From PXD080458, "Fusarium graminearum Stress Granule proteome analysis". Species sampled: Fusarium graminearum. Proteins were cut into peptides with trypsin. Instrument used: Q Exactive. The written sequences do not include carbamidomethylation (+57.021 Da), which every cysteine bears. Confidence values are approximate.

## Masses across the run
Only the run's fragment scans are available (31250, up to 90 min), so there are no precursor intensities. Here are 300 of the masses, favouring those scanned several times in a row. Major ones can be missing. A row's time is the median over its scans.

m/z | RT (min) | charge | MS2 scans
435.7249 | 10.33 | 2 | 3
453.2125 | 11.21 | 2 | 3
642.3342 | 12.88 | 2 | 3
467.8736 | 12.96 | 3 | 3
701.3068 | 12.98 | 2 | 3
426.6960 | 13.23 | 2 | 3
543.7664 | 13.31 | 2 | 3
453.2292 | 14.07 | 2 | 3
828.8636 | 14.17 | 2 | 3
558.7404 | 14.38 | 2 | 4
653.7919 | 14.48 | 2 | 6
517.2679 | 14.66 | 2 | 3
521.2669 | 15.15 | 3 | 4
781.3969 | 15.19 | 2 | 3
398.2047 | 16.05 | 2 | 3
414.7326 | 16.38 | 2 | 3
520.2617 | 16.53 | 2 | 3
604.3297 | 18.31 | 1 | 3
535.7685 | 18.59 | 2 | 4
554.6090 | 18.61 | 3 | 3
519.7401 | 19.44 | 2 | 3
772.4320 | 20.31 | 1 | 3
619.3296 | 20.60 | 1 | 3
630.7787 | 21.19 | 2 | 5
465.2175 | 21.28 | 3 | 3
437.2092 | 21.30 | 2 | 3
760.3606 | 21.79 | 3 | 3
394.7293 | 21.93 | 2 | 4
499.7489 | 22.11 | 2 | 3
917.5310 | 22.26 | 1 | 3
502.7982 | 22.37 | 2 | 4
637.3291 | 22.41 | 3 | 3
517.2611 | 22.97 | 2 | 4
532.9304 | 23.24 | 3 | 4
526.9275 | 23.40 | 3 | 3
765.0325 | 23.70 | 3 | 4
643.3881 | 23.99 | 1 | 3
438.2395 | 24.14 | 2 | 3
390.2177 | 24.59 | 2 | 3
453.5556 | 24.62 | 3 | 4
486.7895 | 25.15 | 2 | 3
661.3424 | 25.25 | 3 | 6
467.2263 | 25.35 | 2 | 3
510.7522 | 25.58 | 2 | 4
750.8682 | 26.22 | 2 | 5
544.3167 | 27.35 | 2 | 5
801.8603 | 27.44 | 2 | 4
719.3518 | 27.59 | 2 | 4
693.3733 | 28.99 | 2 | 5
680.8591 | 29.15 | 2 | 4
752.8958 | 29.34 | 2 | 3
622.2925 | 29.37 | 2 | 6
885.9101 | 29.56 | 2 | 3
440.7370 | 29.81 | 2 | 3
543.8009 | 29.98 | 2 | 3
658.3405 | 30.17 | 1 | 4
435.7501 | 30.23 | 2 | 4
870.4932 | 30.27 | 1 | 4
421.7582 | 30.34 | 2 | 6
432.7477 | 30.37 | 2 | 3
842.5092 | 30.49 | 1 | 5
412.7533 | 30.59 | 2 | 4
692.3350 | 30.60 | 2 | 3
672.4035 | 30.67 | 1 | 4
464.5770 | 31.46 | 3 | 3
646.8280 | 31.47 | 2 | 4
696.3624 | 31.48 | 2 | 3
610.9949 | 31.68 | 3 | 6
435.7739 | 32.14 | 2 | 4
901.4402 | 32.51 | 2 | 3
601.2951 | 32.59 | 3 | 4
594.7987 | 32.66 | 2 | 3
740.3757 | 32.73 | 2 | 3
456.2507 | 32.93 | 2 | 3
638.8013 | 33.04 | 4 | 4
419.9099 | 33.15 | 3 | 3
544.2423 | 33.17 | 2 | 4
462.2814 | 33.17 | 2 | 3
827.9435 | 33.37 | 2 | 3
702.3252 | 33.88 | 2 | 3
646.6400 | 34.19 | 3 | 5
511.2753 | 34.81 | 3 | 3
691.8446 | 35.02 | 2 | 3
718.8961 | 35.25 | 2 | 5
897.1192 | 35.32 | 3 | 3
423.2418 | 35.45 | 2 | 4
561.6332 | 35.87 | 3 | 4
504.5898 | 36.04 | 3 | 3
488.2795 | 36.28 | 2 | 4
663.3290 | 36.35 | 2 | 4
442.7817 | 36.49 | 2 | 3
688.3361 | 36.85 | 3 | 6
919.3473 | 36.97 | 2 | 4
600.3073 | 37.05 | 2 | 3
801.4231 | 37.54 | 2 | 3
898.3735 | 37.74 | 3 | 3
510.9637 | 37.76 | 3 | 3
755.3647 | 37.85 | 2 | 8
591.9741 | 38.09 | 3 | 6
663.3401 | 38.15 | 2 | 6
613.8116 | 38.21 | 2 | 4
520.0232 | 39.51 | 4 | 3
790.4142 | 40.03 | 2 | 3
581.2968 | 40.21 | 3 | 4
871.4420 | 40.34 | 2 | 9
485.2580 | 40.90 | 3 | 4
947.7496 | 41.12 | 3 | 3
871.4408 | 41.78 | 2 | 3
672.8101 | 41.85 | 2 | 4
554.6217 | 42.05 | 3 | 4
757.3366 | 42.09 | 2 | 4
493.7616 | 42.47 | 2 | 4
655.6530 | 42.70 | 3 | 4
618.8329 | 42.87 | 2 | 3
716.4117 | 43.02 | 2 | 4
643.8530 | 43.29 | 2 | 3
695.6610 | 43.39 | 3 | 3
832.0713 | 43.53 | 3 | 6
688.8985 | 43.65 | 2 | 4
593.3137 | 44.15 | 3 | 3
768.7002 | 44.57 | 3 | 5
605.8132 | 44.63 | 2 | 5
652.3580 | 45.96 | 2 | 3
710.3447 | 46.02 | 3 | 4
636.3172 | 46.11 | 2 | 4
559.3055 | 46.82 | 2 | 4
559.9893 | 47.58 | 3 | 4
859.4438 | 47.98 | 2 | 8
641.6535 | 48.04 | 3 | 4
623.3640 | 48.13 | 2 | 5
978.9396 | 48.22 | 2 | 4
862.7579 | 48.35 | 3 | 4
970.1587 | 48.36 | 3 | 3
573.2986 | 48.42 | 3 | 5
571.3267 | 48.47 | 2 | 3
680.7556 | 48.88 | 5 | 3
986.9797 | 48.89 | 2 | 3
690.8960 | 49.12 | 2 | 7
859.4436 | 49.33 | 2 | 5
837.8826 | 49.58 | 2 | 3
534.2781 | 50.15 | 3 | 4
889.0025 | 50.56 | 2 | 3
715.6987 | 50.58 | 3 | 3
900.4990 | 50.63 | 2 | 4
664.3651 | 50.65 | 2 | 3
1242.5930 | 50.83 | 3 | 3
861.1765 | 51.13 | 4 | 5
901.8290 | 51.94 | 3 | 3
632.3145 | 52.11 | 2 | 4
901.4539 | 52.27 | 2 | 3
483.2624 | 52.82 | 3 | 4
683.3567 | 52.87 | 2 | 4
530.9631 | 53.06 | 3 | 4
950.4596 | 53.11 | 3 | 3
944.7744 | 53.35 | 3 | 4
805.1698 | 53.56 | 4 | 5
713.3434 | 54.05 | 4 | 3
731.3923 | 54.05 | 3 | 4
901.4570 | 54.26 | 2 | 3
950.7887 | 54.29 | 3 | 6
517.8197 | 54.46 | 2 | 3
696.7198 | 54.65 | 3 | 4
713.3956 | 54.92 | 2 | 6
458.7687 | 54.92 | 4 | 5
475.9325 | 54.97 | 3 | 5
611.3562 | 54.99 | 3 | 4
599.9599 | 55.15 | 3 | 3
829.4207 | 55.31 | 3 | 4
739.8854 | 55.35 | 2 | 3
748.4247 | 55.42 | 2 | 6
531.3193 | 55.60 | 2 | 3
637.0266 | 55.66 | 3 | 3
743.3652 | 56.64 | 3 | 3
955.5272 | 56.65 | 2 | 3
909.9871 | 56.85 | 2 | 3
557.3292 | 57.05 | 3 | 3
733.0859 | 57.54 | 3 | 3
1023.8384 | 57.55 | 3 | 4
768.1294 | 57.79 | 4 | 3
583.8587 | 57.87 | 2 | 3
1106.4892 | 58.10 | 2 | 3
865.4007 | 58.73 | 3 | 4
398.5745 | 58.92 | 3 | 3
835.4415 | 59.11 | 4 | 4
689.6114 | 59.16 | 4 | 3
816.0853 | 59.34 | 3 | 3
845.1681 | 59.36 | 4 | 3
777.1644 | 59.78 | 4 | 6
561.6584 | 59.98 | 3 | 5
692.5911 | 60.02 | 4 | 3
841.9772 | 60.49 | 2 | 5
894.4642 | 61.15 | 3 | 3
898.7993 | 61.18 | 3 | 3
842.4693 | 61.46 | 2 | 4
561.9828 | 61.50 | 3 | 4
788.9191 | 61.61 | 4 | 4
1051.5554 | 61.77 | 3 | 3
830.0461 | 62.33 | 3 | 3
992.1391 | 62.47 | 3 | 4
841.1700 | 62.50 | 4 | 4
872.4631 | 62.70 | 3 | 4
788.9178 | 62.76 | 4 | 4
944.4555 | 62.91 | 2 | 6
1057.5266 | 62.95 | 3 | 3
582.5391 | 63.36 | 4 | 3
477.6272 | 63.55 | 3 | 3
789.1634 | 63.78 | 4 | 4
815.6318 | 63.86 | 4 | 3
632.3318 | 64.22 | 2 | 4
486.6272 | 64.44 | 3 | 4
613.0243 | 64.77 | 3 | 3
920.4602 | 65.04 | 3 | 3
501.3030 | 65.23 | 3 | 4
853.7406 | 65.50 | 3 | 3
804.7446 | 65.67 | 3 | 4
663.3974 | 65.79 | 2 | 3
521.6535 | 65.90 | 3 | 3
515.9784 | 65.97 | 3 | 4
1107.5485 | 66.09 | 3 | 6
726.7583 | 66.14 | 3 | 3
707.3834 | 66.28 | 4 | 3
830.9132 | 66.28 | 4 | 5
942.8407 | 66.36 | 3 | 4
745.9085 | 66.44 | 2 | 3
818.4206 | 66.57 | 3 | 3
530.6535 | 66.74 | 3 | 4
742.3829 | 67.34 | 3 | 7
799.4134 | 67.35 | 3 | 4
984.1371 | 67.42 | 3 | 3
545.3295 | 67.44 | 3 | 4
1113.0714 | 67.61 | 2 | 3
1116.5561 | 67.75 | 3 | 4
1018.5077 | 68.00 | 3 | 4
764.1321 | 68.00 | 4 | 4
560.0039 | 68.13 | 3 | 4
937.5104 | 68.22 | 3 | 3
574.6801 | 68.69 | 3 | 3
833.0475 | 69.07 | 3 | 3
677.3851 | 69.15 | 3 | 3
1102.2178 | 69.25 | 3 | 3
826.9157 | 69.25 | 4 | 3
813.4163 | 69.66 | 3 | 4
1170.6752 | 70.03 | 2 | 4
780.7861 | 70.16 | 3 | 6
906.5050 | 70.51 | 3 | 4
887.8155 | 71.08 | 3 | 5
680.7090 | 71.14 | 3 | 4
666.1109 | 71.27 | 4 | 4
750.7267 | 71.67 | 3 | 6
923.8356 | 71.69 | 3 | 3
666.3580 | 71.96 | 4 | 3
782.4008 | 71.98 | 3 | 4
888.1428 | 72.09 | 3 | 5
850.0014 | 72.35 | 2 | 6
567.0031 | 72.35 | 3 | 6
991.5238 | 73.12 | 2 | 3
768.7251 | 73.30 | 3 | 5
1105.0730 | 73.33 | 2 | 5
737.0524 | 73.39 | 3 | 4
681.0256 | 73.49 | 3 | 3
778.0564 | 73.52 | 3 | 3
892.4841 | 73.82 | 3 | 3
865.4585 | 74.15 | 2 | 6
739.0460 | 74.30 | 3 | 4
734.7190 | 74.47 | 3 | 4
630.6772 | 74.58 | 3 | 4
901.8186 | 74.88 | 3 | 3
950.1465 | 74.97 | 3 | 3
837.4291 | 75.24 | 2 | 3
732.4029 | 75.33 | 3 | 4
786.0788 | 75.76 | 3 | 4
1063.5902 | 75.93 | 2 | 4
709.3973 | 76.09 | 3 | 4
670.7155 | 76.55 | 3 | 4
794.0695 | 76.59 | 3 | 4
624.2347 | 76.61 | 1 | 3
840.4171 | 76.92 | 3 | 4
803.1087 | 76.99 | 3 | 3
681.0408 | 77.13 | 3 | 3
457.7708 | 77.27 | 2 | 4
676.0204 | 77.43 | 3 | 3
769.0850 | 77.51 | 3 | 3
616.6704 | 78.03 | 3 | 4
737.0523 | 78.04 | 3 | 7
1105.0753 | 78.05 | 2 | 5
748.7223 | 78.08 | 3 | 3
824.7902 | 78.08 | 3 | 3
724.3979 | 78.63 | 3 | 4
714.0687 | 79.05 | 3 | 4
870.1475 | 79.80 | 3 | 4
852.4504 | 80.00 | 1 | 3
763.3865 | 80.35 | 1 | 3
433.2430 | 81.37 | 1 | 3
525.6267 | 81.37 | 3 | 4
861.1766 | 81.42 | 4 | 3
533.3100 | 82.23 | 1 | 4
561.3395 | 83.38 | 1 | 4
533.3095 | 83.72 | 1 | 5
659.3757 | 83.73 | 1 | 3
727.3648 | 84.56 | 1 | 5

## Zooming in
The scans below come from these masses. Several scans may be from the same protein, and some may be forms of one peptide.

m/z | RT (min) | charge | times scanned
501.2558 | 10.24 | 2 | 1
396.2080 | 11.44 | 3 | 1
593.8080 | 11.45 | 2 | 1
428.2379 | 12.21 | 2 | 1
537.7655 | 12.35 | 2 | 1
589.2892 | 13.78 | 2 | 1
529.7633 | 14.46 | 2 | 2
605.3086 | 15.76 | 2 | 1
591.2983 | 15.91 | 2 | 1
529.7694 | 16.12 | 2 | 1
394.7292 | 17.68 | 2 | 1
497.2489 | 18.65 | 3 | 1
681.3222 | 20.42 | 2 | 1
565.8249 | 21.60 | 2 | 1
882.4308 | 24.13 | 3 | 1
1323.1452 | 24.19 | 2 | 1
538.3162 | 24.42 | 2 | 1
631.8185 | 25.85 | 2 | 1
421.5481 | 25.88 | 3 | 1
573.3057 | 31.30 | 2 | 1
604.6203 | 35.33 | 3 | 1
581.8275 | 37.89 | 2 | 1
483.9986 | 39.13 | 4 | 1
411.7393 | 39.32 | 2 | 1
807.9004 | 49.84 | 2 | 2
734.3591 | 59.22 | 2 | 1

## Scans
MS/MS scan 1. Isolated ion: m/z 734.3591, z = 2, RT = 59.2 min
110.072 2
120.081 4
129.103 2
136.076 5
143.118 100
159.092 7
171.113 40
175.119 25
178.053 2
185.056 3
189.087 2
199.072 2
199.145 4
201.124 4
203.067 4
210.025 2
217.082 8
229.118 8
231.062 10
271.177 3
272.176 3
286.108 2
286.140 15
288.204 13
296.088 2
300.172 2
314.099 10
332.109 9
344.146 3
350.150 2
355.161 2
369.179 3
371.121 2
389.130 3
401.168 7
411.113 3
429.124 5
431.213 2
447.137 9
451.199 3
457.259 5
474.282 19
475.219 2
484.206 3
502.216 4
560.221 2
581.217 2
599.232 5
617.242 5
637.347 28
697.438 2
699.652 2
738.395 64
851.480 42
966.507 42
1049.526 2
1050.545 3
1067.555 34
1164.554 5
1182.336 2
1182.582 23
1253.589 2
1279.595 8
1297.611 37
Annotated peaks: immonium Y 136.076, a(2) 143.118, immonium W 159.092, b(2) 171.113, y(1) 175.119, internal-DT-CO 189.087, internal-DT-H2O 199.072, internal-LD-CO 201.124, internal-DD-CO 203.067, internal-DT 217.082, internal-LD 229.118, internal-DD 231.062, y(2)-NH3 271.177, internal-WL-CO 272.176, b(3) 286.140, y(2) 288.204, internal-WL 300.172, internal-DDT-H2O 314.099, internal-DDT 332.109, internal-LDD 344.146, internal-YW 350.150, b(4) 401.168, internal-TDIT 431.213, internal-DDTD 447.137, internal-TYW 451.199, y(3)-NH3 457.259, y(3) 474.282, b(5)-H2O 484.206, b(5) 502.216, b(6)-H2O 599.232, b(6) 617.242, y(4) 637.347, y(5) 738.395, y(6) 851.480, y(7) 966.507, y(8) 1067.555, y(9) 1182.582, y(10)-H2O 1279.595, y(10) 1297.611
Match: GLDDTDITYWLR
Confidence: near certain
Protein: Protein AF-9 homolog (YAF9, Q4I7S1, Gibberella zeae)

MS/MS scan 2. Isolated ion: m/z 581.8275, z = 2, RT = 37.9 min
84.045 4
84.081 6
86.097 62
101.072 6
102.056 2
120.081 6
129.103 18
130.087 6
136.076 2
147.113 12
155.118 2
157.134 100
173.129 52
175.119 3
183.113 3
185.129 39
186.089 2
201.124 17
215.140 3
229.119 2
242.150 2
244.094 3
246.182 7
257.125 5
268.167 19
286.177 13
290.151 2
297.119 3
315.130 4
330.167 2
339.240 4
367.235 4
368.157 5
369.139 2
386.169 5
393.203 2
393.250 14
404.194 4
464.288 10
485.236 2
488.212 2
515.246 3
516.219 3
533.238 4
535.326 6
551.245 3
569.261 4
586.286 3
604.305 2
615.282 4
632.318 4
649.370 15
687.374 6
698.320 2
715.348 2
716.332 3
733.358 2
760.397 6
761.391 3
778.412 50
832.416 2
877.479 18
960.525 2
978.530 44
Annotated peaks: immonium E-H2O 84.045, immonium K-NH3 84.081, immonium L/I 86.097, immonium E 102.056, immonium F 120.081, y(1)-H2O 129.103, y(1)-NH3 130.087, y(1) 147.113, a(2) 157.134, internal-TV-CO 173.129, internal-TV-H2O 183.113, b(2) 185.129, internal-NA 186.089, internal-TV 201.124, internal-IT 215.140, internal-VE 229.119, internal-EN 244.094, y(2) 246.182, internal-NAA 257.125, y(5)^2+ 268.167, b(3) 286.177, internal-AAF 290.151, internal-ENA-H2O 297.119, internal-ENA 315.130, internal-TVE 330.167, b(4)-H2O 367.235, internal-ENAA 386.169, y(3) 393.250, internal-NAAF 404.194, y(4) 464.288, y(5) 535.326, y(6) 649.370, y(7)-H2O 760.397, y(7)-NH3 761.391, y(7) 778.412, y(8) 877.479, y(9)-H2O 960.525, y(9) 978.530
Match: AITVENAAFVK
Confidence: near certain
Protein: Transcription elongation factor (FUG_LOCUS258000, A0A2H3FT26, Gibberella zeae)

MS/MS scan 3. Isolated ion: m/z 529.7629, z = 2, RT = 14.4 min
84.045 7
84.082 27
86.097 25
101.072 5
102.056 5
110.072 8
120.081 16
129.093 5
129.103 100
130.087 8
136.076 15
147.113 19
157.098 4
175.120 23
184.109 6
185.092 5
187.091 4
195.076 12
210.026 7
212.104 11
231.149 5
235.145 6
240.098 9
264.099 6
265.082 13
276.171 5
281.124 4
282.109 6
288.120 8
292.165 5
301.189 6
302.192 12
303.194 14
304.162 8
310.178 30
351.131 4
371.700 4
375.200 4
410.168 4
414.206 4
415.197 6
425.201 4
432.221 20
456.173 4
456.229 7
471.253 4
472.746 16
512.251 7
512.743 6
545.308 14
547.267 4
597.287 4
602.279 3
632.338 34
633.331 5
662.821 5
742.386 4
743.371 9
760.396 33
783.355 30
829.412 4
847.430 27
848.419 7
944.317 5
Annotated peaks: immonium E-H2O 84.045, immonium K-NH3 84.082, immonium E 102.056, immonium F 120.081, y(1)-H2O 129.103, y(1)-NH3 130.087, immonium Y 136.076, y(1) 147.113, b(2) 276.171, y(2)-H2O 292.165, y(2) 310.178, y(3) 425.201, y(8)^2+ 456.229, y(5) 597.287, y(7) 783.355
Match: FKGETADYK
Confidence: very likely
Protein: Transcription elongation factor (FUG_LOCUS258000, A0A2H3FT26, Gibberella zeae)
Probable second peptide in the scan: NPSQSLQER, 2+, precursor 529.76. Ions: y(1) 175.120, b(2) 212.104, y(2) 304.162, y(3) 432.221, y(4) 545.308, y(5) 632.338, y(6) 760.396, y(7) 847.430

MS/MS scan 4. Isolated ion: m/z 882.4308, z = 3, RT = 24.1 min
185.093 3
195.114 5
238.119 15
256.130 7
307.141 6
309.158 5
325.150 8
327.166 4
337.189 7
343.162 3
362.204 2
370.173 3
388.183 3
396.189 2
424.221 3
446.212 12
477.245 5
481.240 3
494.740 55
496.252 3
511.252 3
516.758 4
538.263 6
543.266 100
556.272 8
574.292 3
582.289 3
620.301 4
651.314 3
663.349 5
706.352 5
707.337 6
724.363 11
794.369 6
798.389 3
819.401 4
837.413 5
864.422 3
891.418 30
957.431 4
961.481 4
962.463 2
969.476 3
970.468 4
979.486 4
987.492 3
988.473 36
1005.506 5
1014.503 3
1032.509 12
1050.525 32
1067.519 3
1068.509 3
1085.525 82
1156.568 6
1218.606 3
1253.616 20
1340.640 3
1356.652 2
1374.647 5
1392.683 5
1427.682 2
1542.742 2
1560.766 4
Annotated peaks: internal-SP 185.093, internal-PP 195.114, internal-SPA-H2O 238.119, internal-SPA 256.130, internal-APAS 327.166, internal-PAPA 337.189, internal-PASS 343.162, y(4) 362.204, b(5)-H2O 370.173, b(5) 388.183, internal-PAPAS 424.221, y(10)^2+ 446.212, y(11)^2+ 494.740, internal-PASSPA 511.252, b(7)-H2O 538.263, y(12)^2+ 543.266, b(7) 556.272, y(7) 620.301, b(9)-H2O 706.352, y(8) 707.337, b(9) 724.363, y(9) 794.369, y(18)^2+ 798.389, y(10) 891.418, y(11)-H2O 970.468, b(12) 979.486, y(11) 988.473, b(13)-H2O 1032.509, b(13) 1050.525, y(12)-H2O 1067.519, y(12)-NH3 1068.509, y(12) 1085.525, y(13) 1156.568, b(15) 1218.606, y(14) 1253.616, y(15) 1340.640, b(17) 1392.683, y(16) 1427.682, b(19)-H2O 1542.742, b(19) 1560.766
Match: VGSGSPAPAPASAPASSPAPPPSSSGNSGAK
Confidence: near certain
Protein: Transcription elongation factor (FUG_LOCUS258000, A0A2H3FT26, Gibberella zeae)

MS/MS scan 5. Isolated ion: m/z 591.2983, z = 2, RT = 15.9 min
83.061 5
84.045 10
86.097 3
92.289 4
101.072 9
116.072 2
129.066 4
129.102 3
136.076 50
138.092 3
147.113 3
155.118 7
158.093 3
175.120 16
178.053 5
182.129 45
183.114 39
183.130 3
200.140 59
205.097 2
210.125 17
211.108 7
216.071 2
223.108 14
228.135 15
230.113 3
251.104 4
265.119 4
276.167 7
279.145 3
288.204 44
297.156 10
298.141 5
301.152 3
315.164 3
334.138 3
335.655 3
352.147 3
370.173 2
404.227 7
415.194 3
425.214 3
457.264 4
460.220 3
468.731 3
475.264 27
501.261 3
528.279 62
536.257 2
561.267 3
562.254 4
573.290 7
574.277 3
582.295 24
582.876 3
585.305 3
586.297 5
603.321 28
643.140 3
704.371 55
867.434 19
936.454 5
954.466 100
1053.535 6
Annotated peaks: immonium Q-NH3 84.045, a(1) 101.072, immonium Y 136.076, y(1)-NH3 158.093, y(1) 175.120, a(2) 200.140, b(2)-H2O 210.125, b(2)-NH3 211.108, internal-SY-CO 223.108, b(2) 228.135, internal-TQ 230.113, internal-SY 251.104, internal-YT 265.119, y(2) 276.167, b(3)-H2O 297.156, b(3)-NH3 298.141, internal-TQA 301.152, b(3) 315.164, y(3) 404.227, y(7)-H2O^2+ 425.214, b(4)-H2O 460.220, y(8)-H2O^2+ 468.731, y(4) 475.264, b(5)-H2O 561.267, b(5)-NH3 562.254, p-H2O^2+ 582.295, y(5)-NH3 586.297, y(5) 603.321, y(6) 704.371, y(7) 867.434, y(8)-H2O 936.454, y(8) 954.466, y(9) 1053.535
Match: QVSYTQAQTR
Confidence: near certain
Protein: Transcription elongation factor (FUG_LOCUS258000, A0A2H3FT26, Gibberella zeae)

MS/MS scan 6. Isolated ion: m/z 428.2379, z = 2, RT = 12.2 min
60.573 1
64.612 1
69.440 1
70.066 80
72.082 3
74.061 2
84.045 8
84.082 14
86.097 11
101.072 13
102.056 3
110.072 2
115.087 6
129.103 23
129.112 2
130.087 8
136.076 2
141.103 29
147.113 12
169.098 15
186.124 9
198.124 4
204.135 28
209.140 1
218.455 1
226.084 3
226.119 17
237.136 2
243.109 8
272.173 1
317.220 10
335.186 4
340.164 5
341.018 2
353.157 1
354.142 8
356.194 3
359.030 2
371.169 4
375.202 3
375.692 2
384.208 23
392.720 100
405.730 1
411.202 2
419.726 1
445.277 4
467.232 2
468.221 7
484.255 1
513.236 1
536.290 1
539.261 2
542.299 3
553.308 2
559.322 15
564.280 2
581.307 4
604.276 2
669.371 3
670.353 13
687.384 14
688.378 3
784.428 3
Annotated peaks: immonium P 70.066, immonium Q-NH3 84.045, immonium K-NH3 84.082, immonium L/I 86.097, immonium Q 101.072, y(1)-H2O 129.103, y(1)-NH3 130.087, a(2) 141.103, y(1) 147.113, b(2) 169.098, y(2)-H2O 186.124, internal-PQ-CO 198.124, y(2) 204.135, internal-PQ 226.119, internal-QN 243.109, y(3) 317.220, internal-PQN 340.164, internal-NQL 356.194, internal-QNQ 371.169, y(7)-NH3^2+ 384.208, y(7)^2+ 392.720, b(4) 411.202, p-NH3^2+ 419.726, y(4) 445.277, internal-PQNQ 468.221, internal-QNQL 484.255, b(5) 539.261, y(5)-NH3 542.299, y(5) 559.322, internal-PQNQL 581.307, y(6)-NH3 670.353, y(6) 687.384, y(7) 784.428
Match: APQNQLGK
Confidence: near certain
Protein: Protein AF-9 homolog (YAF9, Q4I7S1, Gibberella zeae)

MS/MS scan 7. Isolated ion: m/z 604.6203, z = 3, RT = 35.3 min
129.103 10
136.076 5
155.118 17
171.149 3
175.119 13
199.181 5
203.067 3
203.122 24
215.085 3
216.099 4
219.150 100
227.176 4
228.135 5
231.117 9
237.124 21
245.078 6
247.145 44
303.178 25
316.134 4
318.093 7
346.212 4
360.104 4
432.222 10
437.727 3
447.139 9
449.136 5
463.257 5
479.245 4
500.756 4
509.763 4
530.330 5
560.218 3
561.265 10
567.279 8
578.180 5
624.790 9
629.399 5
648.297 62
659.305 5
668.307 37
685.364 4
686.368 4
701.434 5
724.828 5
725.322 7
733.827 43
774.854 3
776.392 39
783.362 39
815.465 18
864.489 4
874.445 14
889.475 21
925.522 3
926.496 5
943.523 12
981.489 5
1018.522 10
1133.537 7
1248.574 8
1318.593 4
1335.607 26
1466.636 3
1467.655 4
Annotated peaks: y(1) 175.119, internal-SD 203.067, internal-VM-CO 203.122, a(2) 219.150, internal-VM 231.117, internal-DE 245.078, b(2) 247.145, y(2) 303.178, internal-SDD 318.093, b(3) 346.212, internal-DDE 360.104, y(3) 432.222, internal-SDDE 447.139, internal-MSDD 449.136, y(8)-H2O^2+ 500.756, y(8)^2+ 509.763, y(4) 561.265, y(9)^2+ 567.279, y(10)^2+ 624.790, y(5) 648.297, y(11)-H2O^2+ 659.305, y(11)^2+ 668.307, y(12)-H2O^2+ 724.828, y(12)^2+ 733.827, y(13)-NH3^2+ 774.854, y(6) 776.392, y(13)^2+ 783.362, y(7) 889.475, y(8) 1018.522, y(9) 1133.537, y(10) 1248.574, y(11) 1335.607, y(12) 1466.636
Match: FVVMSDDELKSEEQR
Confidence: near certain
Protein: Transcription elongation factor (FUG_LOCUS258000, A0A2H3FT26, Gibberella zeae)

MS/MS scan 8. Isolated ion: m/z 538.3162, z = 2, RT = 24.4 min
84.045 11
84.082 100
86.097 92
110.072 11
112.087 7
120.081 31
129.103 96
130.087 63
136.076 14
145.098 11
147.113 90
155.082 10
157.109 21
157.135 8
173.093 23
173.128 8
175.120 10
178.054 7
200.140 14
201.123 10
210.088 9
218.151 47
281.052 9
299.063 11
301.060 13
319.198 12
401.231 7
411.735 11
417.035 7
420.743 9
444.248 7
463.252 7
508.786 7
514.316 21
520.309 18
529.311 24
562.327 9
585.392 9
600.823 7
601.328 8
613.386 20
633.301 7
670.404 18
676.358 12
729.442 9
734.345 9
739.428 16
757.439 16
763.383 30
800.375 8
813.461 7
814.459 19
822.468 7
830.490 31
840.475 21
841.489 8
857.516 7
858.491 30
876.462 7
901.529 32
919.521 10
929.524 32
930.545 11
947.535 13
Annotated peaks: immonium K-NH3 84.082, immonium L/I 86.097, immonium R-NH3 112.087, immonium F 120.081, y(1)-H2O 129.103, y(1)-NH3 130.087, internal-TA-CO 145.098, y(1) 147.113, internal-TA-H2O 155.082, internal-TA 173.093, y(2)-H2O 200.140, y(2)-NH3 201.123, y(2) 218.151, y(3) 319.198, b(3) 401.231, y(8)^2+ 411.735, b(8)-H2O^2+ 420.743, y(5) 463.252, b(4) 514.316, p-H2O^2+ 529.311, y(6) 562.327, a(5) 585.392, b(5) 613.386, b(6) 670.404, a(7) 729.442, b(7)-H2O 739.428, b(7) 757.439, y(8) 822.468, a(8) 830.490, b(8)-H2O 840.475, b(8) 858.491, y(9)-H2O 901.529, y(9) 919.521, b(9) 929.524
Match: RPFIVGSTAK
Confidence: near certain
Protein: Protein AF-9 homolog (YAF9, Q4I7S1, Gibberella zeae)

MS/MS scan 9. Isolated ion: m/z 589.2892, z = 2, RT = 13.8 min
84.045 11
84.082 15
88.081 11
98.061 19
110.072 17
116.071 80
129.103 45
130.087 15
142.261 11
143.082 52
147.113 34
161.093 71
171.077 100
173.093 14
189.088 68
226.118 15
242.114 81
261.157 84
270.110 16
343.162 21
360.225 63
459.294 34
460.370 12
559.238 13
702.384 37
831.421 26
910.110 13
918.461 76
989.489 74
Annotated peaks: immonium E-H2O 84.045, immonium K-NH3 84.082, y(1)-H2O 129.103, y(1)-NH3 130.087, y(1) 147.113, a(2) 161.093, b(2)-H2O 171.077, internal-TA 173.093, b(2) 189.088, b(3)-H2O 242.114, y(2) 261.157, internal-NEV 343.162, y(3) 360.225, y(4) 459.294, y(6) 702.384, y(7) 831.421, y(8) 918.461, y(9) 989.489
Match: STASENEVVNK
Confidence: near certain
Protein: Transcription elongation factor (FUG_LOCUS258000, A0A2H3FT26, Gibberella zeae)

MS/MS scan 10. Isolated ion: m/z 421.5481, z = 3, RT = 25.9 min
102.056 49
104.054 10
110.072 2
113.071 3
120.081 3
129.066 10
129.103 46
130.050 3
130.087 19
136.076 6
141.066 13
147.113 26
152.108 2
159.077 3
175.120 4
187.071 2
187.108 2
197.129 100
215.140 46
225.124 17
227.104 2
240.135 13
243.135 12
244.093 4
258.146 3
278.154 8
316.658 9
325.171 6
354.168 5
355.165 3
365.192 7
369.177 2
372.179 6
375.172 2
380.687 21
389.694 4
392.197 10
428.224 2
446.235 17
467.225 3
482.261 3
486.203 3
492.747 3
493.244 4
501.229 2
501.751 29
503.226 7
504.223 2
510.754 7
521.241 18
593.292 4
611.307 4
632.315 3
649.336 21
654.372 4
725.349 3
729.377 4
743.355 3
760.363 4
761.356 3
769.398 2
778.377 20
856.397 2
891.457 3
Annotated peaks: a(1) 102.056, immonium M 104.054, y(1)-H2O 129.103, y(1)-NH3 130.087, y(1) 147.113, a(2) 215.140, b(2)-H2O 225.124, internal-EK-H2O 240.135, b(2) 243.135, internal-EN 244.093, internal-EK 258.146, y(2) 278.154, y(5)-NH3^2+ 316.658, y(5)^2+ 325.171, b(3)-H2O 354.168, b(3) 372.179, y(3)-NH3 375.172, y(6)-H2O^2+ 380.687, y(6)^2+ 389.694, y(3) 392.197, y(7)^2+ 446.235, b(8)^2+ 493.244, internal-EKEN 501.229, y(8)-H2O^2+ 501.751, y(4)-H2O 503.226, y(8)^2+ 510.754, y(4) 521.241, y(5)-NH3 632.315, y(5) 649.336, y(6)-H2O 760.363, y(6)-NH3 761.356, y(6) 778.377, y(7) 891.457
Match: ELELEKENMK
Confidence: near certain
Protein: Transcription elongation factor (FUG_LOCUS258000, A0A2H3FT26, Gibberella zeae)

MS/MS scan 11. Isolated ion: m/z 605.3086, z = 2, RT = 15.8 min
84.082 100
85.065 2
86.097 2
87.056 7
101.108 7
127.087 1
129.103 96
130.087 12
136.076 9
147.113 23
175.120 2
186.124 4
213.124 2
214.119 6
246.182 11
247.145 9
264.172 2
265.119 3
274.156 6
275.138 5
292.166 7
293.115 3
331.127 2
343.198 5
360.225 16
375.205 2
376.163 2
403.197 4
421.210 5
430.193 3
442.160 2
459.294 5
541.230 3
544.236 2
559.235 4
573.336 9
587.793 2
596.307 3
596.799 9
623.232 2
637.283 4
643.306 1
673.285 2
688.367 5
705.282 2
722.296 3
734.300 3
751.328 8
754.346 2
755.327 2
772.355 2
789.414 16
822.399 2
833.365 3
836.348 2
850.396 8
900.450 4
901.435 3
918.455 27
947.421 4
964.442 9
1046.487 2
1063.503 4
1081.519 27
Annotated peaks: immonium K-NH3 84.082, immonium N 87.056, a(1) 101.108, y(1)-H2O 129.103, y(1)-NH3 130.087, immonium Y 136.076, y(1) 147.113, internal-NV-CO 186.124, internal-NV 214.119, y(2) 246.182, a(2) 264.172, internal-YE-CO 265.119, b(2)-H2O 274.156, b(2)-NH3 275.138, b(2) 292.166, internal-YE 293.115, internal-TDN 331.127, y(3)-NH3 343.198, y(3) 360.225, b(6)^2+ 376.163, b(3)-H2O 403.197, b(3) 421.210, internal-TDNV 430.193, y(4) 459.294, y(5) 573.336, p-H2O^2+ 596.307, p-NH3^2+ 596.799, b(5) 637.283, y(6) 688.367, b(6)-NH3 734.300, b(6) 751.328, y(7) 789.414, a(7) 822.399, b(7)-NH3 833.365, b(7) 850.396, y(8)-H2O 900.450, y(8)-NH3 901.435, y(8) 918.455, b(8)-NH3 947.421, b(8) 964.442, b(9)-NH3 1046.487, b(9) 1063.503, y(9) 1081.519
Match: KYETDNVNVK
Confidence: near certain
Protein: Transcription elongation factor (FUG_LOCUS258000, A0A2H3FT26, Gibberella zeae)

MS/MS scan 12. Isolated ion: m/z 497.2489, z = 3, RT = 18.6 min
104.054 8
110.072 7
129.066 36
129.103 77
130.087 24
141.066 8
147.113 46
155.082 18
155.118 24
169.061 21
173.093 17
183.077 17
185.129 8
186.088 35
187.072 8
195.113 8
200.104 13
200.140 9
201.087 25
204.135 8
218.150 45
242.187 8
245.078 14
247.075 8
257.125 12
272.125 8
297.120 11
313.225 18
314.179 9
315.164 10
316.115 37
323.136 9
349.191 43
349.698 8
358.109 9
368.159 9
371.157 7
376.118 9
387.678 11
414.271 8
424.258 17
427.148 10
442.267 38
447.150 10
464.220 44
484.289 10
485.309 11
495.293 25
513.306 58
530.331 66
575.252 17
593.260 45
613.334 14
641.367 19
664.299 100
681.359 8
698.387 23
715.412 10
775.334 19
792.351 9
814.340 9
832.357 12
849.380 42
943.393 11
Annotated peaks: immonium M 104.054, y(1)-H2O 129.103, y(1)-NH3 130.087, y(1) 147.113, internal-AE-CO 173.093, internal-AE-H2O 183.077, internal-LA 185.129, internal-QG 186.088, internal-AQ 200.104, y(2)-H2O 200.140, internal-AE 201.087, y(2) 218.150, b(2) 242.187, internal-ED 245.078, internal-DM 247.075, internal-AQG 257.125, internal-AEA 272.125, b(3) 313.225, internal-AED 316.115, y(3) 349.191, b(7)^2+ 349.698, internal-EDM-H2O 358.109, internal-EDM 376.118, y(7)-H2O^2+ 387.678, a(4) 414.271, b(4)-H2O 424.258, b(4) 442.267, y(4) 464.220, a(5) 485.309, b(5)-H2O 495.293, b(5) 513.306, y(5)-H2O 575.252, y(5) 593.260, b(6) 641.367, y(6) 664.299, b(7)-NH3 681.359, b(7) 698.387, y(7)-NH3 775.334, y(7) 792.351, y(8)-NH3 832.357, y(8) 849.380
Match: KLAEAQGQAEDMAK
Confidence: near certain
Protein: Protein AF-9 homolog (YAF9, Q4I7S1, Gibberella zeae)

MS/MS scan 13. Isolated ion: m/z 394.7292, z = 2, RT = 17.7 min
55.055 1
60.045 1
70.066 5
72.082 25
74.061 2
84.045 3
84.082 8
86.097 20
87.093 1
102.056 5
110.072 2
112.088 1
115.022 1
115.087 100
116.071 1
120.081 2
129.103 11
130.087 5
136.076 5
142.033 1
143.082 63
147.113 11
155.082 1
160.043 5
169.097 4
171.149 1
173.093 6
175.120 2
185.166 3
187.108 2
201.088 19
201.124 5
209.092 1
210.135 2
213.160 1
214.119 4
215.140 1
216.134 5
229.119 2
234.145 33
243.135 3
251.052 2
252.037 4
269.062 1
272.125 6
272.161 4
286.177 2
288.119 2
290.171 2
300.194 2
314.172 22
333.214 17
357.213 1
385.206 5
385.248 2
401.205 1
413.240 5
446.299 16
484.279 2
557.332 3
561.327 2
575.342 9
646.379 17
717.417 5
Annotated peaks: immonium S 60.045, immonium V 72.082, immonium E-H2O 84.045, immonium K-NH3 84.082, immonium L/I 86.097, immonium E 102.056, a(2) 115.087, y(1)-H2O 129.103, y(1)-NH3 130.087, b(2) 143.082, y(1) 147.113, internal-VS-H2O 169.097, internal-AE-CO 173.093, internal-LV-CO 185.166, internal-VS 187.108, internal-AE 201.088, internal-LV 213.160, b(3) 214.119, y(4)-NH3^2+ 215.140, y(2)-H2O 216.134, y(2) 234.145, internal-EL 243.135, internal-AAE 272.125, internal-LVS 300.194, internal-AEL 314.172, y(3) 333.214, internal-AELV 413.240, y(4) 446.299, y(5)-H2O 557.332, y(5) 575.342, y(6) 646.379, y(7) 717.417
Match: AAAELVSK
Confidence: near certain
Protein: Transcription elongation factor (FUG_LOCUS258000, A0A2H3FT26, Gibberella zeae)

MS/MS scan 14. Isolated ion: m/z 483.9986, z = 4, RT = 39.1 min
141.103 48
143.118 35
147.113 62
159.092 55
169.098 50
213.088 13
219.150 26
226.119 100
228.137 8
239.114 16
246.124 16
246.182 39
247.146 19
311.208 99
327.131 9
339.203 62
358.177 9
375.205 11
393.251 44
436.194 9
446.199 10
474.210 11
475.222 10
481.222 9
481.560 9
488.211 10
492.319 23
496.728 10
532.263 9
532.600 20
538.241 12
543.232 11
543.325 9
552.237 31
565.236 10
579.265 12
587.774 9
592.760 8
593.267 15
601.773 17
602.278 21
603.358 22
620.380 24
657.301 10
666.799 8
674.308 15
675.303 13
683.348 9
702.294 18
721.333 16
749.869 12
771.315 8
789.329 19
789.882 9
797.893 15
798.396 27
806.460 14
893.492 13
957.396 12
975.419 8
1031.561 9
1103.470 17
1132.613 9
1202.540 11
Annotated peaks: a(2) 141.103, y(1) 147.113, immonium W 159.092, b(2) 169.098, internal-PD 213.088, internal-VF-CO 219.150, b(3) 226.119, internal-QV 228.137, internal-HT 239.114, y(2) 246.182, internal-VF 247.146, a(4) 311.208, internal-PDN 327.131, b(4) 339.203, internal-QVF 375.205, y(3) 393.251, b(13)^3+ 481.222, b(13)^3+ 13C 481.560, y(4) 492.319, y(13)^3+ 532.263, internal-PDNHT 565.236, y(5) 620.380, b(12)^2+ 657.301, internal-PDNHTH 702.294, b(13)^2+ 721.333, y(13)^2+ 797.893, y(13)^2+ 13C 798.396, y(6) 806.460, y(7) 893.492
Match: PAGIPDNHTHSWQVFVK
Confidence: near certain
Protein: Protein AF-9 homolog (YAF9, Q4I7S1, Gibberella zeae)

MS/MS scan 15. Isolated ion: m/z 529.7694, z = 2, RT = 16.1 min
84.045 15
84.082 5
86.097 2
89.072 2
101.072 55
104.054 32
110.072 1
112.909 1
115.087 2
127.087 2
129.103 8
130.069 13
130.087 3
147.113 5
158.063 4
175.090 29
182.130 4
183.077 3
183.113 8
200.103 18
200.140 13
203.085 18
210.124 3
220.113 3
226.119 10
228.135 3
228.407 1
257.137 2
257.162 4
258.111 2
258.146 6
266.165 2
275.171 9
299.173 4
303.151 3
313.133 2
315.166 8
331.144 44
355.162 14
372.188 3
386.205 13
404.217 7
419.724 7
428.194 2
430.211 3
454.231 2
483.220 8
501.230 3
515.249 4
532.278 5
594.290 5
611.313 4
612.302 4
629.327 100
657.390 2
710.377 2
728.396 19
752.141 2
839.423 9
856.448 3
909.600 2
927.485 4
Annotated peaks: immonium E-H2O 84.045, immonium K-NH3 84.082, immonium Q 101.072, immonium M 104.054, y(1)-H2O 129.103, y(1)-NH3 130.087, y(1) 147.113, a(2) 175.090, internal-AQ 200.103, internal-QV-CO 200.140, b(2) 203.085, internal-PQ 226.119, internal-QV 228.135, y(2)-H2O 257.162, internal-QE 258.111, y(2)-NH3 258.146, y(2) 275.171, internal-AQV 299.173, a(3) 303.151, b(3)-H2O 313.133, y(5)^2+ 315.166, b(3) 331.144, internal-PQE 355.162, y(3)-H2O 386.205, y(3) 404.217, y(7)-H2O^2+ 419.724, b(4) 430.211, internal-VPQE 454.231, internal-PQEQ 483.220, y(4)-NH3 515.249, y(4) 532.278, y(5)-H2O 611.313, y(5)-NH3 612.302, y(5) 629.327, y(6)-H2O 710.377, y(6) 728.396, y(7)-NH3 839.423, y(7) 856.448, y(8) 927.485
Match: MAQVPQEQK
Confidence: near certain
Protein: Transcription elongation factor (FUG_LOCUS258000, A0A2H3FT26, Gibberella zeae)

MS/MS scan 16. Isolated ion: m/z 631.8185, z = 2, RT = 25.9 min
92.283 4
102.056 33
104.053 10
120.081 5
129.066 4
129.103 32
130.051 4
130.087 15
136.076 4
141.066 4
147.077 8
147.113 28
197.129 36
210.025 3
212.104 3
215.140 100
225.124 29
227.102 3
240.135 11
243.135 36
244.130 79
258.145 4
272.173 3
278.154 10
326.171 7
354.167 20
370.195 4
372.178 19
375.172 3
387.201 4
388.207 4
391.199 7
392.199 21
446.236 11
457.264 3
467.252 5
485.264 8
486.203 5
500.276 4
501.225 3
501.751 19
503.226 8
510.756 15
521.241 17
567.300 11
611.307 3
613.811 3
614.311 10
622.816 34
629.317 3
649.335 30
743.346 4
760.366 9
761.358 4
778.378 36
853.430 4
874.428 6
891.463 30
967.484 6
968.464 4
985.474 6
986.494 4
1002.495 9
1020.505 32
Same neutral mass as scan 10, at another charge and at about the same time. Recurring here: scan 10's y(2), y(3), y(4), y(5), y(6), y(7), y(7)^2+ and y(8)^2+.
Annotated peaks: a(1) 102.056, immonium M 104.053, y(1)-H2O 129.103, y(1)-NH3 130.087, y(1) 147.113, a(2) 215.140, b(2)-H2O 225.124, internal-EK-H2O 240.135, b(2) 243.135, internal-EK 258.145, y(2) 278.154, b(3)-H2O 354.167, b(3) 372.178, y(3)-NH3 375.172, y(3) 392.199, y(7)^2+ 446.236, a(4) 457.264, b(4)-H2O 467.252, b(4) 485.264, internal-ELEK 500.276, y(8)-H2O^2+ 501.751, y(4)-H2O 503.226, y(8)^2+ 510.756, y(4) 521.241, y(9)^2+ 567.300, b(5) 614.311, p-H2O^2+ 622.816, y(5) 649.335, y(6)-H2O 760.366, y(6)-NH3 761.358, y(6) 778.378, b(7)-H2O 853.430, y(7)-NH3 874.428, y(7) 891.463, b(8)-H2O 967.484, b(8)-NH3 968.464, y(8)-H2O 1002.495, y(8) 1020.505
Match: ELELEKENMK
Confidence: near certain
Protein: Transcription elongation factor (FUG_LOCUS258000, A0A2H3FT26, Gibberella zeae)

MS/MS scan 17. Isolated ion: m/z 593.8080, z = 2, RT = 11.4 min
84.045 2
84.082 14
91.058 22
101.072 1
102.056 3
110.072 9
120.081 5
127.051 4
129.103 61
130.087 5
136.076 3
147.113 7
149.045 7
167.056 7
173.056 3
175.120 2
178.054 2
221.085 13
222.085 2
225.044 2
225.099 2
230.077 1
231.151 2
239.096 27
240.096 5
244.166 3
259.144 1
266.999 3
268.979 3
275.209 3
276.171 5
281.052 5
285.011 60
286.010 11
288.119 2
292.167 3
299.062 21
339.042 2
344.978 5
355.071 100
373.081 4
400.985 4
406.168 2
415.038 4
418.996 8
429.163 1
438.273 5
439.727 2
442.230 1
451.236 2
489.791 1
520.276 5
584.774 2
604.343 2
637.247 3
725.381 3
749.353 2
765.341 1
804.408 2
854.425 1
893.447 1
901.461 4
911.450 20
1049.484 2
Compared with scan 3, this peptide measures about 128.09 Da heavier. Recurring here: that scan's b(2) and y(1). Shifted by that mass, divided by the ion's charge: scan 3's y(2) to 438.273 (y(3) here), y(5) to 725.381 (y(6) here), y(7) to 911.450 (y(8) here), y(8)^2+ to 520.276 (y(9)^2+ here).
Annotated peaks: immonium E-H2O 84.045, immonium K-NH3 84.082, immonium E 102.056, immonium F 120.081, y(1)-H2O 129.103, y(1)-NH3 130.087, immonium Y 136.076, y(1) 147.113, b(2)-NH3 259.144, y(2) 275.209, b(2) 276.171, y(3) 438.273, y(9)^2+ 520.276, y(6) 725.381, b(7) 749.353, y(7) 854.425, y(8)-H2O 893.447, y(8) 911.450
Match: FKGETADYKK
Confidence: very likely
Protein: Transcription elongation factor (FUG_LOCUS258000, A0A2H3FT26, Gibberella zeae)

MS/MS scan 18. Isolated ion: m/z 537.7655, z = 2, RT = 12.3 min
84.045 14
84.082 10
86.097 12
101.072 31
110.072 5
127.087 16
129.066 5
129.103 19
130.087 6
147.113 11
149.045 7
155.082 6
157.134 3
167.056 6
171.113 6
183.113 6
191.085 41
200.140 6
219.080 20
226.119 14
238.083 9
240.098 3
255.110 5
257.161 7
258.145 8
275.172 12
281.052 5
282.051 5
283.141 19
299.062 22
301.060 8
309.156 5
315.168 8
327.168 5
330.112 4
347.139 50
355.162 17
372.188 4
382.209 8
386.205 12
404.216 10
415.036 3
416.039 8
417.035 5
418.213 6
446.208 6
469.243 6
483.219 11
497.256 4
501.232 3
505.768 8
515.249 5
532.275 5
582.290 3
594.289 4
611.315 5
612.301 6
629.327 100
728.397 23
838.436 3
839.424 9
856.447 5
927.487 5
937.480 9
Relative to scan 15, this peptide measures about 15.99 Da heavier. Recurring here: that scan's y(2), y(3), y(4), y(5), y(5)^2+, y(6), y(7) and y(8). Moved by the same mass: that scan's b(2) to 219.080, b(3) to 347.139, b(4) to 446.208.
Annotated peaks: immonium E-H2O 84.045, immonium K-NH3 84.082, immonium Q 101.072, y(1)-H2O 129.103, y(1)-NH3 130.087, y(1) 147.113, b(2)-CH4SO 155.082, a(2) 191.085, b(2) 219.080, internal-PQ 226.119, y(2)-H2O 257.161, y(2)-NH3 258.145, y(2) 275.172, b(3)-CH4SO 283.141, y(5)^2+ 315.168, b(3)-NH3 330.112, b(3) 347.139, internal-PQE 355.162, b(4)-CH4SO 382.209, y(3)-H2O 386.205, y(3) 404.216, a(4) 418.213, b(4) 446.208, internal-PQEQ 483.219, p-CH4SO^2+ 505.768, y(4)-NH3 515.249, y(4) 532.275, y(5)-H2O 611.315, y(5)-NH3 612.301, y(5) 629.327, y(6) 728.397, y(7)-H2O 838.436, y(7)-NH3 839.424, y(7) 856.447, y(8) 927.487
Match: M[+15.9949]AQVPQEQK
Confidence: near certain
Protein: Transcription elongation factor (FUG_LOCUS258000, A0A2H3FT26, Gibberella zeae)

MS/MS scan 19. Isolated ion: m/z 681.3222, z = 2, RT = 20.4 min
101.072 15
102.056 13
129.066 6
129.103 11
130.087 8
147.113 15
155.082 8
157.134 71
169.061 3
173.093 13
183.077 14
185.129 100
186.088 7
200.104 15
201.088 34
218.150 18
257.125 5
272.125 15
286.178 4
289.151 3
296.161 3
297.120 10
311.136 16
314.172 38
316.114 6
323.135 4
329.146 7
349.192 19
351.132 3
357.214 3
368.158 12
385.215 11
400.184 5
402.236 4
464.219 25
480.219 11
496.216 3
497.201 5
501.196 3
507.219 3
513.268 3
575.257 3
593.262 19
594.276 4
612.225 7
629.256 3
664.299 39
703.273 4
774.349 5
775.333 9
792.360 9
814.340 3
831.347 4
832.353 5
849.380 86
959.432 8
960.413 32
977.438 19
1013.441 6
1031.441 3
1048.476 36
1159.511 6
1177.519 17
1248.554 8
Relative to scan 12, the neutral mass is about 128.10 Da lighter. Recurring here: scan 12's y(1), y(2), y(3), y(4), y(5), y(6), y(7) and y(8). Moved by the same mass: that scan's b(3) to 185.129 (b(2) here), b(4) to 314.172 (b(3) here), b(6) to 513.268 (b(5) here).
Annotated peaks: immonium Q 101.072, immonium E 102.056, y(1)-H2O 129.103, y(1)-NH3 130.087, y(1) 147.113, a(2) 157.134, internal-AE-CO 173.093, internal-AE-H2O 183.077, b(2) 185.129, internal-QG 186.088, internal-AQ 200.104, internal-AE 201.088, y(2) 218.150, internal-AQG 257.125, internal-AEA 272.125, a(3) 286.178, b(3)-H2O 296.161, internal-EAQ-H2O 311.136, b(3) 314.172, internal-AED 316.114, internal-EAQ 329.146, y(3) 349.192, internal-AEAQ 400.184, y(4) 464.219, y(9)-H2O^2+ 480.219, b(5) 513.268, y(5)-H2O 575.257, y(5) 593.262, y(6) 664.299, y(7)-H2O 774.349, y(7)-NH3 775.333, y(7) 792.360, y(8)-NH3 832.353, y(8) 849.380, y(9)-H2O 959.432, y(9)-NH3 960.413, y(9) 977.438, y(10)-NH3 1031.441, y(10) 1048.476, y(11)-H2O 1159.511, y(11) 1177.519, y(12) 1248.554
Match: LAEAQGQAEDMAK
Confidence: near certain
Protein: Protein AF-9 homolog (YAF9, Q4I7S1, Gibberella zeae)

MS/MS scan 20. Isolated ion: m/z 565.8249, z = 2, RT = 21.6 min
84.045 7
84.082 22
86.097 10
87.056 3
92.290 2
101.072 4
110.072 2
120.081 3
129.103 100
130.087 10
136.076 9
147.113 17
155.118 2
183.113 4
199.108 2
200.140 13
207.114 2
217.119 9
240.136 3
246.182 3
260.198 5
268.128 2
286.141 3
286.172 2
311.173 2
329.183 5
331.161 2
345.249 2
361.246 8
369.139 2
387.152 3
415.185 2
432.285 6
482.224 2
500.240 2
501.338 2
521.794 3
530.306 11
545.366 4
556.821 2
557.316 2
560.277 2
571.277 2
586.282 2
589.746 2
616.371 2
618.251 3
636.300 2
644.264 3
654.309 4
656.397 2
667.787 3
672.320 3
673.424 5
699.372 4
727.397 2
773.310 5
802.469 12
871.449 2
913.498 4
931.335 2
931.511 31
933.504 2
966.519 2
Annotated peaks: immonium E-H2O 84.045, immonium K-NH3 84.082, immonium L/I 86.097, immonium Q 101.072, y(1)-H2O 129.103, y(1)-NH3 130.087, y(1) 147.113, b(2)-NH3 183.113, b(2) 200.140, y(2) 260.198, b(3)-H2O 311.173, b(3) 329.183, y(3) 361.246, internal-EEQ-H2O 369.139, internal-EEQ 387.152, y(4) 432.285, internal-EEQL 500.240, y(9)-NH3^2+ 521.794, y(9)^2+ 530.306, y(5) 545.366, p-H2O^2+ 556.821, p-NH3^2+ 557.316, b(5) 586.282, y(6)-NH3 656.397, y(6) 673.424, b(6) 699.372, y(7) 802.469, b(8) 871.449, y(8)-H2O 913.498, y(8) 931.511, b(9)-H2O 966.519
Match: AKEEQLATLK
Confidence: near certain
Protein: Protein AF-9 homolog (YAF9, Q4I7S1, Gibberella zeae)

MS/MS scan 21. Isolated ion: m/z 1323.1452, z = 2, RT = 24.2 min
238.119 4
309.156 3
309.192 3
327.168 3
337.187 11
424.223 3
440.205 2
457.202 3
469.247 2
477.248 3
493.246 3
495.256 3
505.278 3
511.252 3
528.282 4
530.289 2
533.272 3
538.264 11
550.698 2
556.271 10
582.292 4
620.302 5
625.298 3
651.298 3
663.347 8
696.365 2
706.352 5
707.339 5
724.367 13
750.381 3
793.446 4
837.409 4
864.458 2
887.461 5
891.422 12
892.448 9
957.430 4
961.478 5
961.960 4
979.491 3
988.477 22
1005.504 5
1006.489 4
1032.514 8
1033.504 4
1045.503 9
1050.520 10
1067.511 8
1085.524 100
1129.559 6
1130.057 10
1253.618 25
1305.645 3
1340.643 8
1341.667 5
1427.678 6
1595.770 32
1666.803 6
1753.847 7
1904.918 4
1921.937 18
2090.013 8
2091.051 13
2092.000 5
The same neutral mass as scan 4, in a different charge state and at about the same time. Recurring here: scan 4's y(7), y(8), y(10), y(11), y(12), y(14), y(15) and y(16).
Annotated peaks: internal-APAS 327.168, internal-PAPA 337.187, internal-PAPAS 424.223, internal-PAPASA 495.256, internal-PAPAPA 505.278, internal-PASSPA 511.252, a(7) 528.282, y(6) 533.272, b(7)-H2O 538.264, b(7) 556.271, y(7) 620.302, a(9) 696.365, b(9)-H2O 706.352, y(8) 707.339, b(9) 724.367, a(11) 864.458, y(10) 891.422, b(11) 892.448, y(22)^2+ 961.478, b(12) 979.491, y(11) 988.477, b(13)-H2O 1032.514, y(24)^2+ 1045.503, b(13) 1050.520, y(12)-H2O 1067.511, y(12) 1085.524, y(26)^2+ 1129.559, y(26)^2+ 13C 1130.057, y(14) 1253.618, b(16) 1305.645, y(15) 1340.643, y(16) 1427.678, y(18) 1595.770, y(19) 1666.803, y(20) 1753.847, y(22)-NH3 1904.918, y(22) 1921.937, y(24) 2090.013
Match: VGSGSPAPAPASAPASSPAPPPSSSGNSGAK
Confidence: near certain
Protein: Transcription elongation factor (FUG_LOCUS258000, A0A2H3FT26, Gibberella zeae)

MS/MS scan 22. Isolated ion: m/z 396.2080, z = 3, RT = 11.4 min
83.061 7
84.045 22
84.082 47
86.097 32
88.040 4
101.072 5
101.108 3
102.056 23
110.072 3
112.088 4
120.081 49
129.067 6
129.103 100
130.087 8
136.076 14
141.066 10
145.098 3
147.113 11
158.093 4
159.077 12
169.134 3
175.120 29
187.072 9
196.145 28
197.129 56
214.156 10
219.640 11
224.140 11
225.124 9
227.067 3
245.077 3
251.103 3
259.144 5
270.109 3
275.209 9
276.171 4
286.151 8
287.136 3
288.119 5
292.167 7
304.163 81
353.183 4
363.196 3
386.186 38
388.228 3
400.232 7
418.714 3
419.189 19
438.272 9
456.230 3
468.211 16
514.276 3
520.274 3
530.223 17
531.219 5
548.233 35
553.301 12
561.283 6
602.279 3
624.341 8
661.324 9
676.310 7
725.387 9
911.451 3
Same neutral mass as scan 17, in a different charge state and at about the same time. Shared peaks include that scan's b(2), y(1), y(2), y(3), y(6), y(8) and y(9)^2+.
Annotated peaks: immonium E-H2O 84.045, immonium K-NH3 84.082, immonium D 88.040, immonium K 101.108, immonium E 102.056, immonium F 120.081, y(1)-H2O 129.103, y(1)-NH3 130.087, immonium Y 136.076, y(1) 147.113, b(3)-H2O^2+ 158.093, y(3)^2+ 219.640, b(2)-NH3 259.144, internal-GET-H2O 270.109, y(2) 275.209, b(2) 276.171, internal-GET 288.119, y(5)-NH3^2+ 304.163, y(6)^2+ 363.196, y(7)-H2O^2+ 418.714, y(3) 438.272, y(8)^2+ 456.230, y(9)^2+ 520.274, y(4) 553.301, y(5) 624.341, y(6) 725.387, y(8) 911.451
Match: FKGETADYKK
Confidence: near certain
Protein: Transcription elongation factor (FUG_LOCUS258000, A0A2H3FT26, Gibberella zeae)

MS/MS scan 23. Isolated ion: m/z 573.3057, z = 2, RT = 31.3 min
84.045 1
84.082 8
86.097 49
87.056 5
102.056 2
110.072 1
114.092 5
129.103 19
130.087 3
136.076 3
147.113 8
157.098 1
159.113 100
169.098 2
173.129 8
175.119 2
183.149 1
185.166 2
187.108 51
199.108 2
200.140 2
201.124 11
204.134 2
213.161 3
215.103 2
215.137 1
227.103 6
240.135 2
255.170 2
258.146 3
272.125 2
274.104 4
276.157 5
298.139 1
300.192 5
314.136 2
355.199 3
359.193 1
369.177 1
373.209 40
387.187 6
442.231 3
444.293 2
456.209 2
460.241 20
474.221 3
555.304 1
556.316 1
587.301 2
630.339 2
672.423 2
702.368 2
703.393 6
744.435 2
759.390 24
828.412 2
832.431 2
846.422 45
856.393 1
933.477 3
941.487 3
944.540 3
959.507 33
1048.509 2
Annotated peaks: immonium E-H2O 84.045, immonium K-NH3 84.082, immonium L/I 86.097, immonium E 102.056, y(1)-H2O 129.103, y(1)-NH3 130.087, y(1) 147.113, a(2) 159.113, b(2)-H2O 169.098, internal-LS-CO 173.129, internal-VL-CO 185.166, b(2) 187.108, internal-PE-CO 199.108, internal-LS 201.124, internal-VL 213.161, internal-PE 227.103, y(2)-H2O 258.146, internal-SGE 274.104, y(2) 276.157, b(3) 300.192, internal-SPE 314.136, y(3)-H2O 355.199, y(3) 373.209, internal-LSGE 387.187, y(4)-H2O 442.231, y(4) 460.241, y(6) 702.368, y(7) 759.390, y(8)-H2O 828.412, y(8) 846.422, y(9)-H2O 941.487, y(9) 959.507
Match: SVLSGEISPEK
Confidence: near certain
Protein: Transcription elongation factor (FUG_LOCUS258000, A0A2H3FT26, Gibberella zeae)

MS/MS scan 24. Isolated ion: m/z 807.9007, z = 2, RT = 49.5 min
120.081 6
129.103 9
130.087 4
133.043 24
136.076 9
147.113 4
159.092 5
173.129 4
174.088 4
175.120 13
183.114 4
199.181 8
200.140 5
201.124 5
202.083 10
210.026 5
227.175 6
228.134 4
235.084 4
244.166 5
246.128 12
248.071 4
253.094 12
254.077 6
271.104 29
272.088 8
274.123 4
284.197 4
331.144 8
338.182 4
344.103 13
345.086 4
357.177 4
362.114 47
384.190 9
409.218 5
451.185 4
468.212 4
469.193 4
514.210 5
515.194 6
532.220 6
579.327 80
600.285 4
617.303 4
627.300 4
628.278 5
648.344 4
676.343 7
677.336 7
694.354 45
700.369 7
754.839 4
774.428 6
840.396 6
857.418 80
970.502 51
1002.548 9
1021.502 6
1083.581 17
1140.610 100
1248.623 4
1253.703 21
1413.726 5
Annotated peaks: immonium C(cam) 133.043, immonium Y 136.076, a(2) 174.088, y(1) 175.120, internal-LI-CO 199.181, b(2) 202.083, internal-LI 227.175, internal-CI-CO 246.128, internal-SC 248.071, internal-CI 274.123, internal-IGL 284.197, internal-CIG 331.144, y(2) 338.182, b(3)-H2O 344.103, b(3)-NH3 345.086, internal-N[+0.9840]GLA 357.177, b(3) 362.114, y(3) 409.218, b(5)-H2O 514.210, b(5)-NH3 515.194, b(5) 532.220, y(5) 579.327, b(6)-H2O 627.300, b(6)-NH3 628.278, y(6) 694.354, y(7)-NH3 840.396, y(7) 857.418, y(8) 970.502, y(9) 1083.581, y(10) 1140.610, y(11) 1253.703, y(12) 1413.726
Match: NSCIGLIYN[+0.9840]GLAYR
Confidence: near certain
Protein: Transcription elongation factor (FUG_LOCUS258000, A0A2H3FT26, Gibberella zeae)

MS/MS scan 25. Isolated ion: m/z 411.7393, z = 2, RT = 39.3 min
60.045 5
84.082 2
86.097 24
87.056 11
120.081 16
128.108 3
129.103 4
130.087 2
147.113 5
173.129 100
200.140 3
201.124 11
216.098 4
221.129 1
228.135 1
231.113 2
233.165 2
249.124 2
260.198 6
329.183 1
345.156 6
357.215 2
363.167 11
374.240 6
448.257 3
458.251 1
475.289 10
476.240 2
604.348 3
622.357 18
Annotated peaks: a(1) 60.045, immonium K-NH3 84.082, immonium L/I 86.097, immonium N 87.056, immonium F 120.081, y(1)-H2O 129.103, y(1)-NH3 130.087, y(1) 147.113, a(2) 173.129, internal-NL-CO 200.140, b(2) 201.124, internal-TN 216.098, internal-FT-CO 221.129, internal-NL 228.135, internal-FT-H2O 231.113, internal-FT 249.124, y(2) 260.198, internal-TNL 329.183, internal-FTN-H2O 345.156, y(3)-NH3 357.215, internal-FTN 363.167, y(3) 374.240, y(4) 475.289, y(5)-H2O 604.348, y(5) 622.357
Match: SLFTNLK
Confidence: near certain
Protein: Transcription elongation factor (FUG_LOCUS258000, A0A2H3FT26, Gibberella zeae)

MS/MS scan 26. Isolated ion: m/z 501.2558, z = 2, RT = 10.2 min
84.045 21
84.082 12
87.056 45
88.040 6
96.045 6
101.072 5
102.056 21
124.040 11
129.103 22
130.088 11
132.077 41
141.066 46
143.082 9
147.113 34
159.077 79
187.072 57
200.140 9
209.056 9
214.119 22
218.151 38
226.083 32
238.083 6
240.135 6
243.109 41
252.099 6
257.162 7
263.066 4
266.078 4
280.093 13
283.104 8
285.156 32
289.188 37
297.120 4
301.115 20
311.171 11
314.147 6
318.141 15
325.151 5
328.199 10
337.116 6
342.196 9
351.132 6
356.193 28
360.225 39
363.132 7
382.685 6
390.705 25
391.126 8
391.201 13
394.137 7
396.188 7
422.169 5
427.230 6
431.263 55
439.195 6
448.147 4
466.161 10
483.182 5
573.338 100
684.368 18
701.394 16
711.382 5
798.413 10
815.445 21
Annotated peaks: immonium E-H2O 84.045, immonium K-NH3 84.082, immonium N 87.056, immonium Q 101.072, immonium E 102.056, y(1)-H2O 129.103, y(1)-NH3 130.088, internal-AA 143.082, y(1) 147.113, a(2) 159.077, b(2) 187.072, y(2)-H2O 200.140, internal-AAA 214.119, y(2) 218.151, internal-NQ 243.109, b(3)-H2O 283.104, internal-AAAA 285.156, y(3) 289.188, b(3) 301.115, internal-NQA 314.147, y(4) 360.225, y(5) 431.263, b(5)-NH3 483.182, y(7) 573.338, y(8)-NH3 684.368, y(8) 701.394, y(9)-NH3 798.413, y(9) 815.445
Match: GENQAAAAAAK
Confidence: near certain
Protein: Protein AF-9 homolog (YAF9, Q4I7S1, Gibberella zeae)

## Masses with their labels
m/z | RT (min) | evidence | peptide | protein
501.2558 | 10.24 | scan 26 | GENQAAAAAAK | YAF9
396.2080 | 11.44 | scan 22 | FKGETADYKK | Transcription elongation factor (A0A2H3FT26)
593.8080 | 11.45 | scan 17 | FKGETADYKK | Transcription elongation factor (A0A2H3FT26)
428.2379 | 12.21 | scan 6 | APQNQLGK | YAF9
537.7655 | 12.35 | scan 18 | M[+15.9949]AQVPQEQK | Transcription elongation factor (A0A2H3FT26)
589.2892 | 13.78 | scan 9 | STASENEVVNK | Transcription elongation factor (A0A2H3FT26)
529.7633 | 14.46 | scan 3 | FKGETADYK | Transcription elongation factor (A0A2H3FT26)
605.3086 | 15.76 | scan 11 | KYETDNVNVK | Transcription elongation factor (A0A2H3FT26)
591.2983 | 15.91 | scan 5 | QVSYTQAQTR | Transcription elongation factor (A0A2H3FT26)
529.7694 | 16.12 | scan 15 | MAQVPQEQK | Transcription elongation factor (A0A2H3FT26)
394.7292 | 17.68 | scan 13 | AAAELVSK | Transcription elongation factor (A0A2H3FT26)
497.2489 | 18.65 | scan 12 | KLAEAQGQAEDMAK | YAF9
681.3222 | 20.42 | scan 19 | LAEAQGQAEDMAK | YAF9
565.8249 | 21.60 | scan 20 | AKEEQLATLK | YAF9
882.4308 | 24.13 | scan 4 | VGSGSPAPAPASAPASSPAPPPSSSGNSGAK | Transcription elongation factor (A0A2H3FT26)
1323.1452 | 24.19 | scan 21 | VGSGSPAPAPASAPASSPAPPPSSSGNSGAK | Transcription elongation factor (A0A2H3FT26)
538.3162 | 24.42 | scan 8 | RPFIVGSTAK | YAF9
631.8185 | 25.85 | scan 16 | ELELEKENMK | Transcription elongation factor (A0A2H3FT26)
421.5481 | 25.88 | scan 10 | ELELEKENMK | Transcription elongation factor (A0A2H3FT26)
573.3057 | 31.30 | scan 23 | SVLSGEISPEK | Transcription elongation factor (A0A2H3FT26)
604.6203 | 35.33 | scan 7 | FVVMSDDELKSEEQR | Transcription elongation factor (A0A2H3FT26)
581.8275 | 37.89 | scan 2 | AITVENAAFVK | Transcription elongation factor (A0A2H3FT26)
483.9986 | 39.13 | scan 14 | PAGIPDNHTHSWQVFVK | YAF9
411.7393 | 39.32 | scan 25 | SLFTNLK | Transcription elongation factor (A0A2H3FT26)
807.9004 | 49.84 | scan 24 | NSCIGLIYN[+0.9840]GLAYR | Transcription elongation factor (A0A2H3FT26)
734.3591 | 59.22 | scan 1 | GLDDTDITYWLR | YAF9

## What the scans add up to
- Scans 1, 6, 8, 12, 14, 19, 20 and 26: 8 peptides of Protein AF-9 homolog (YAF9, Q4I7S1, Gibberella zeae). These scans cover residues 2-9, 18-27, 36-64, 226-239 and 247-267 of its 268 residues.
- Scans 2, 3, 4, 5, 7, 9, 10, 11, 13, 15, 16, 17, 18, 21, 22, 23, 24 and 25: 14 peptides of Transcription elongation factor (FUG_LOCUS258000, A0A2H3FT26, Gibberella zeae). These scans cover residues 69-76, 94-124, 133-142, 150-195, 199-205, 215-240, 243-261 and 276-285 of its 307 residues.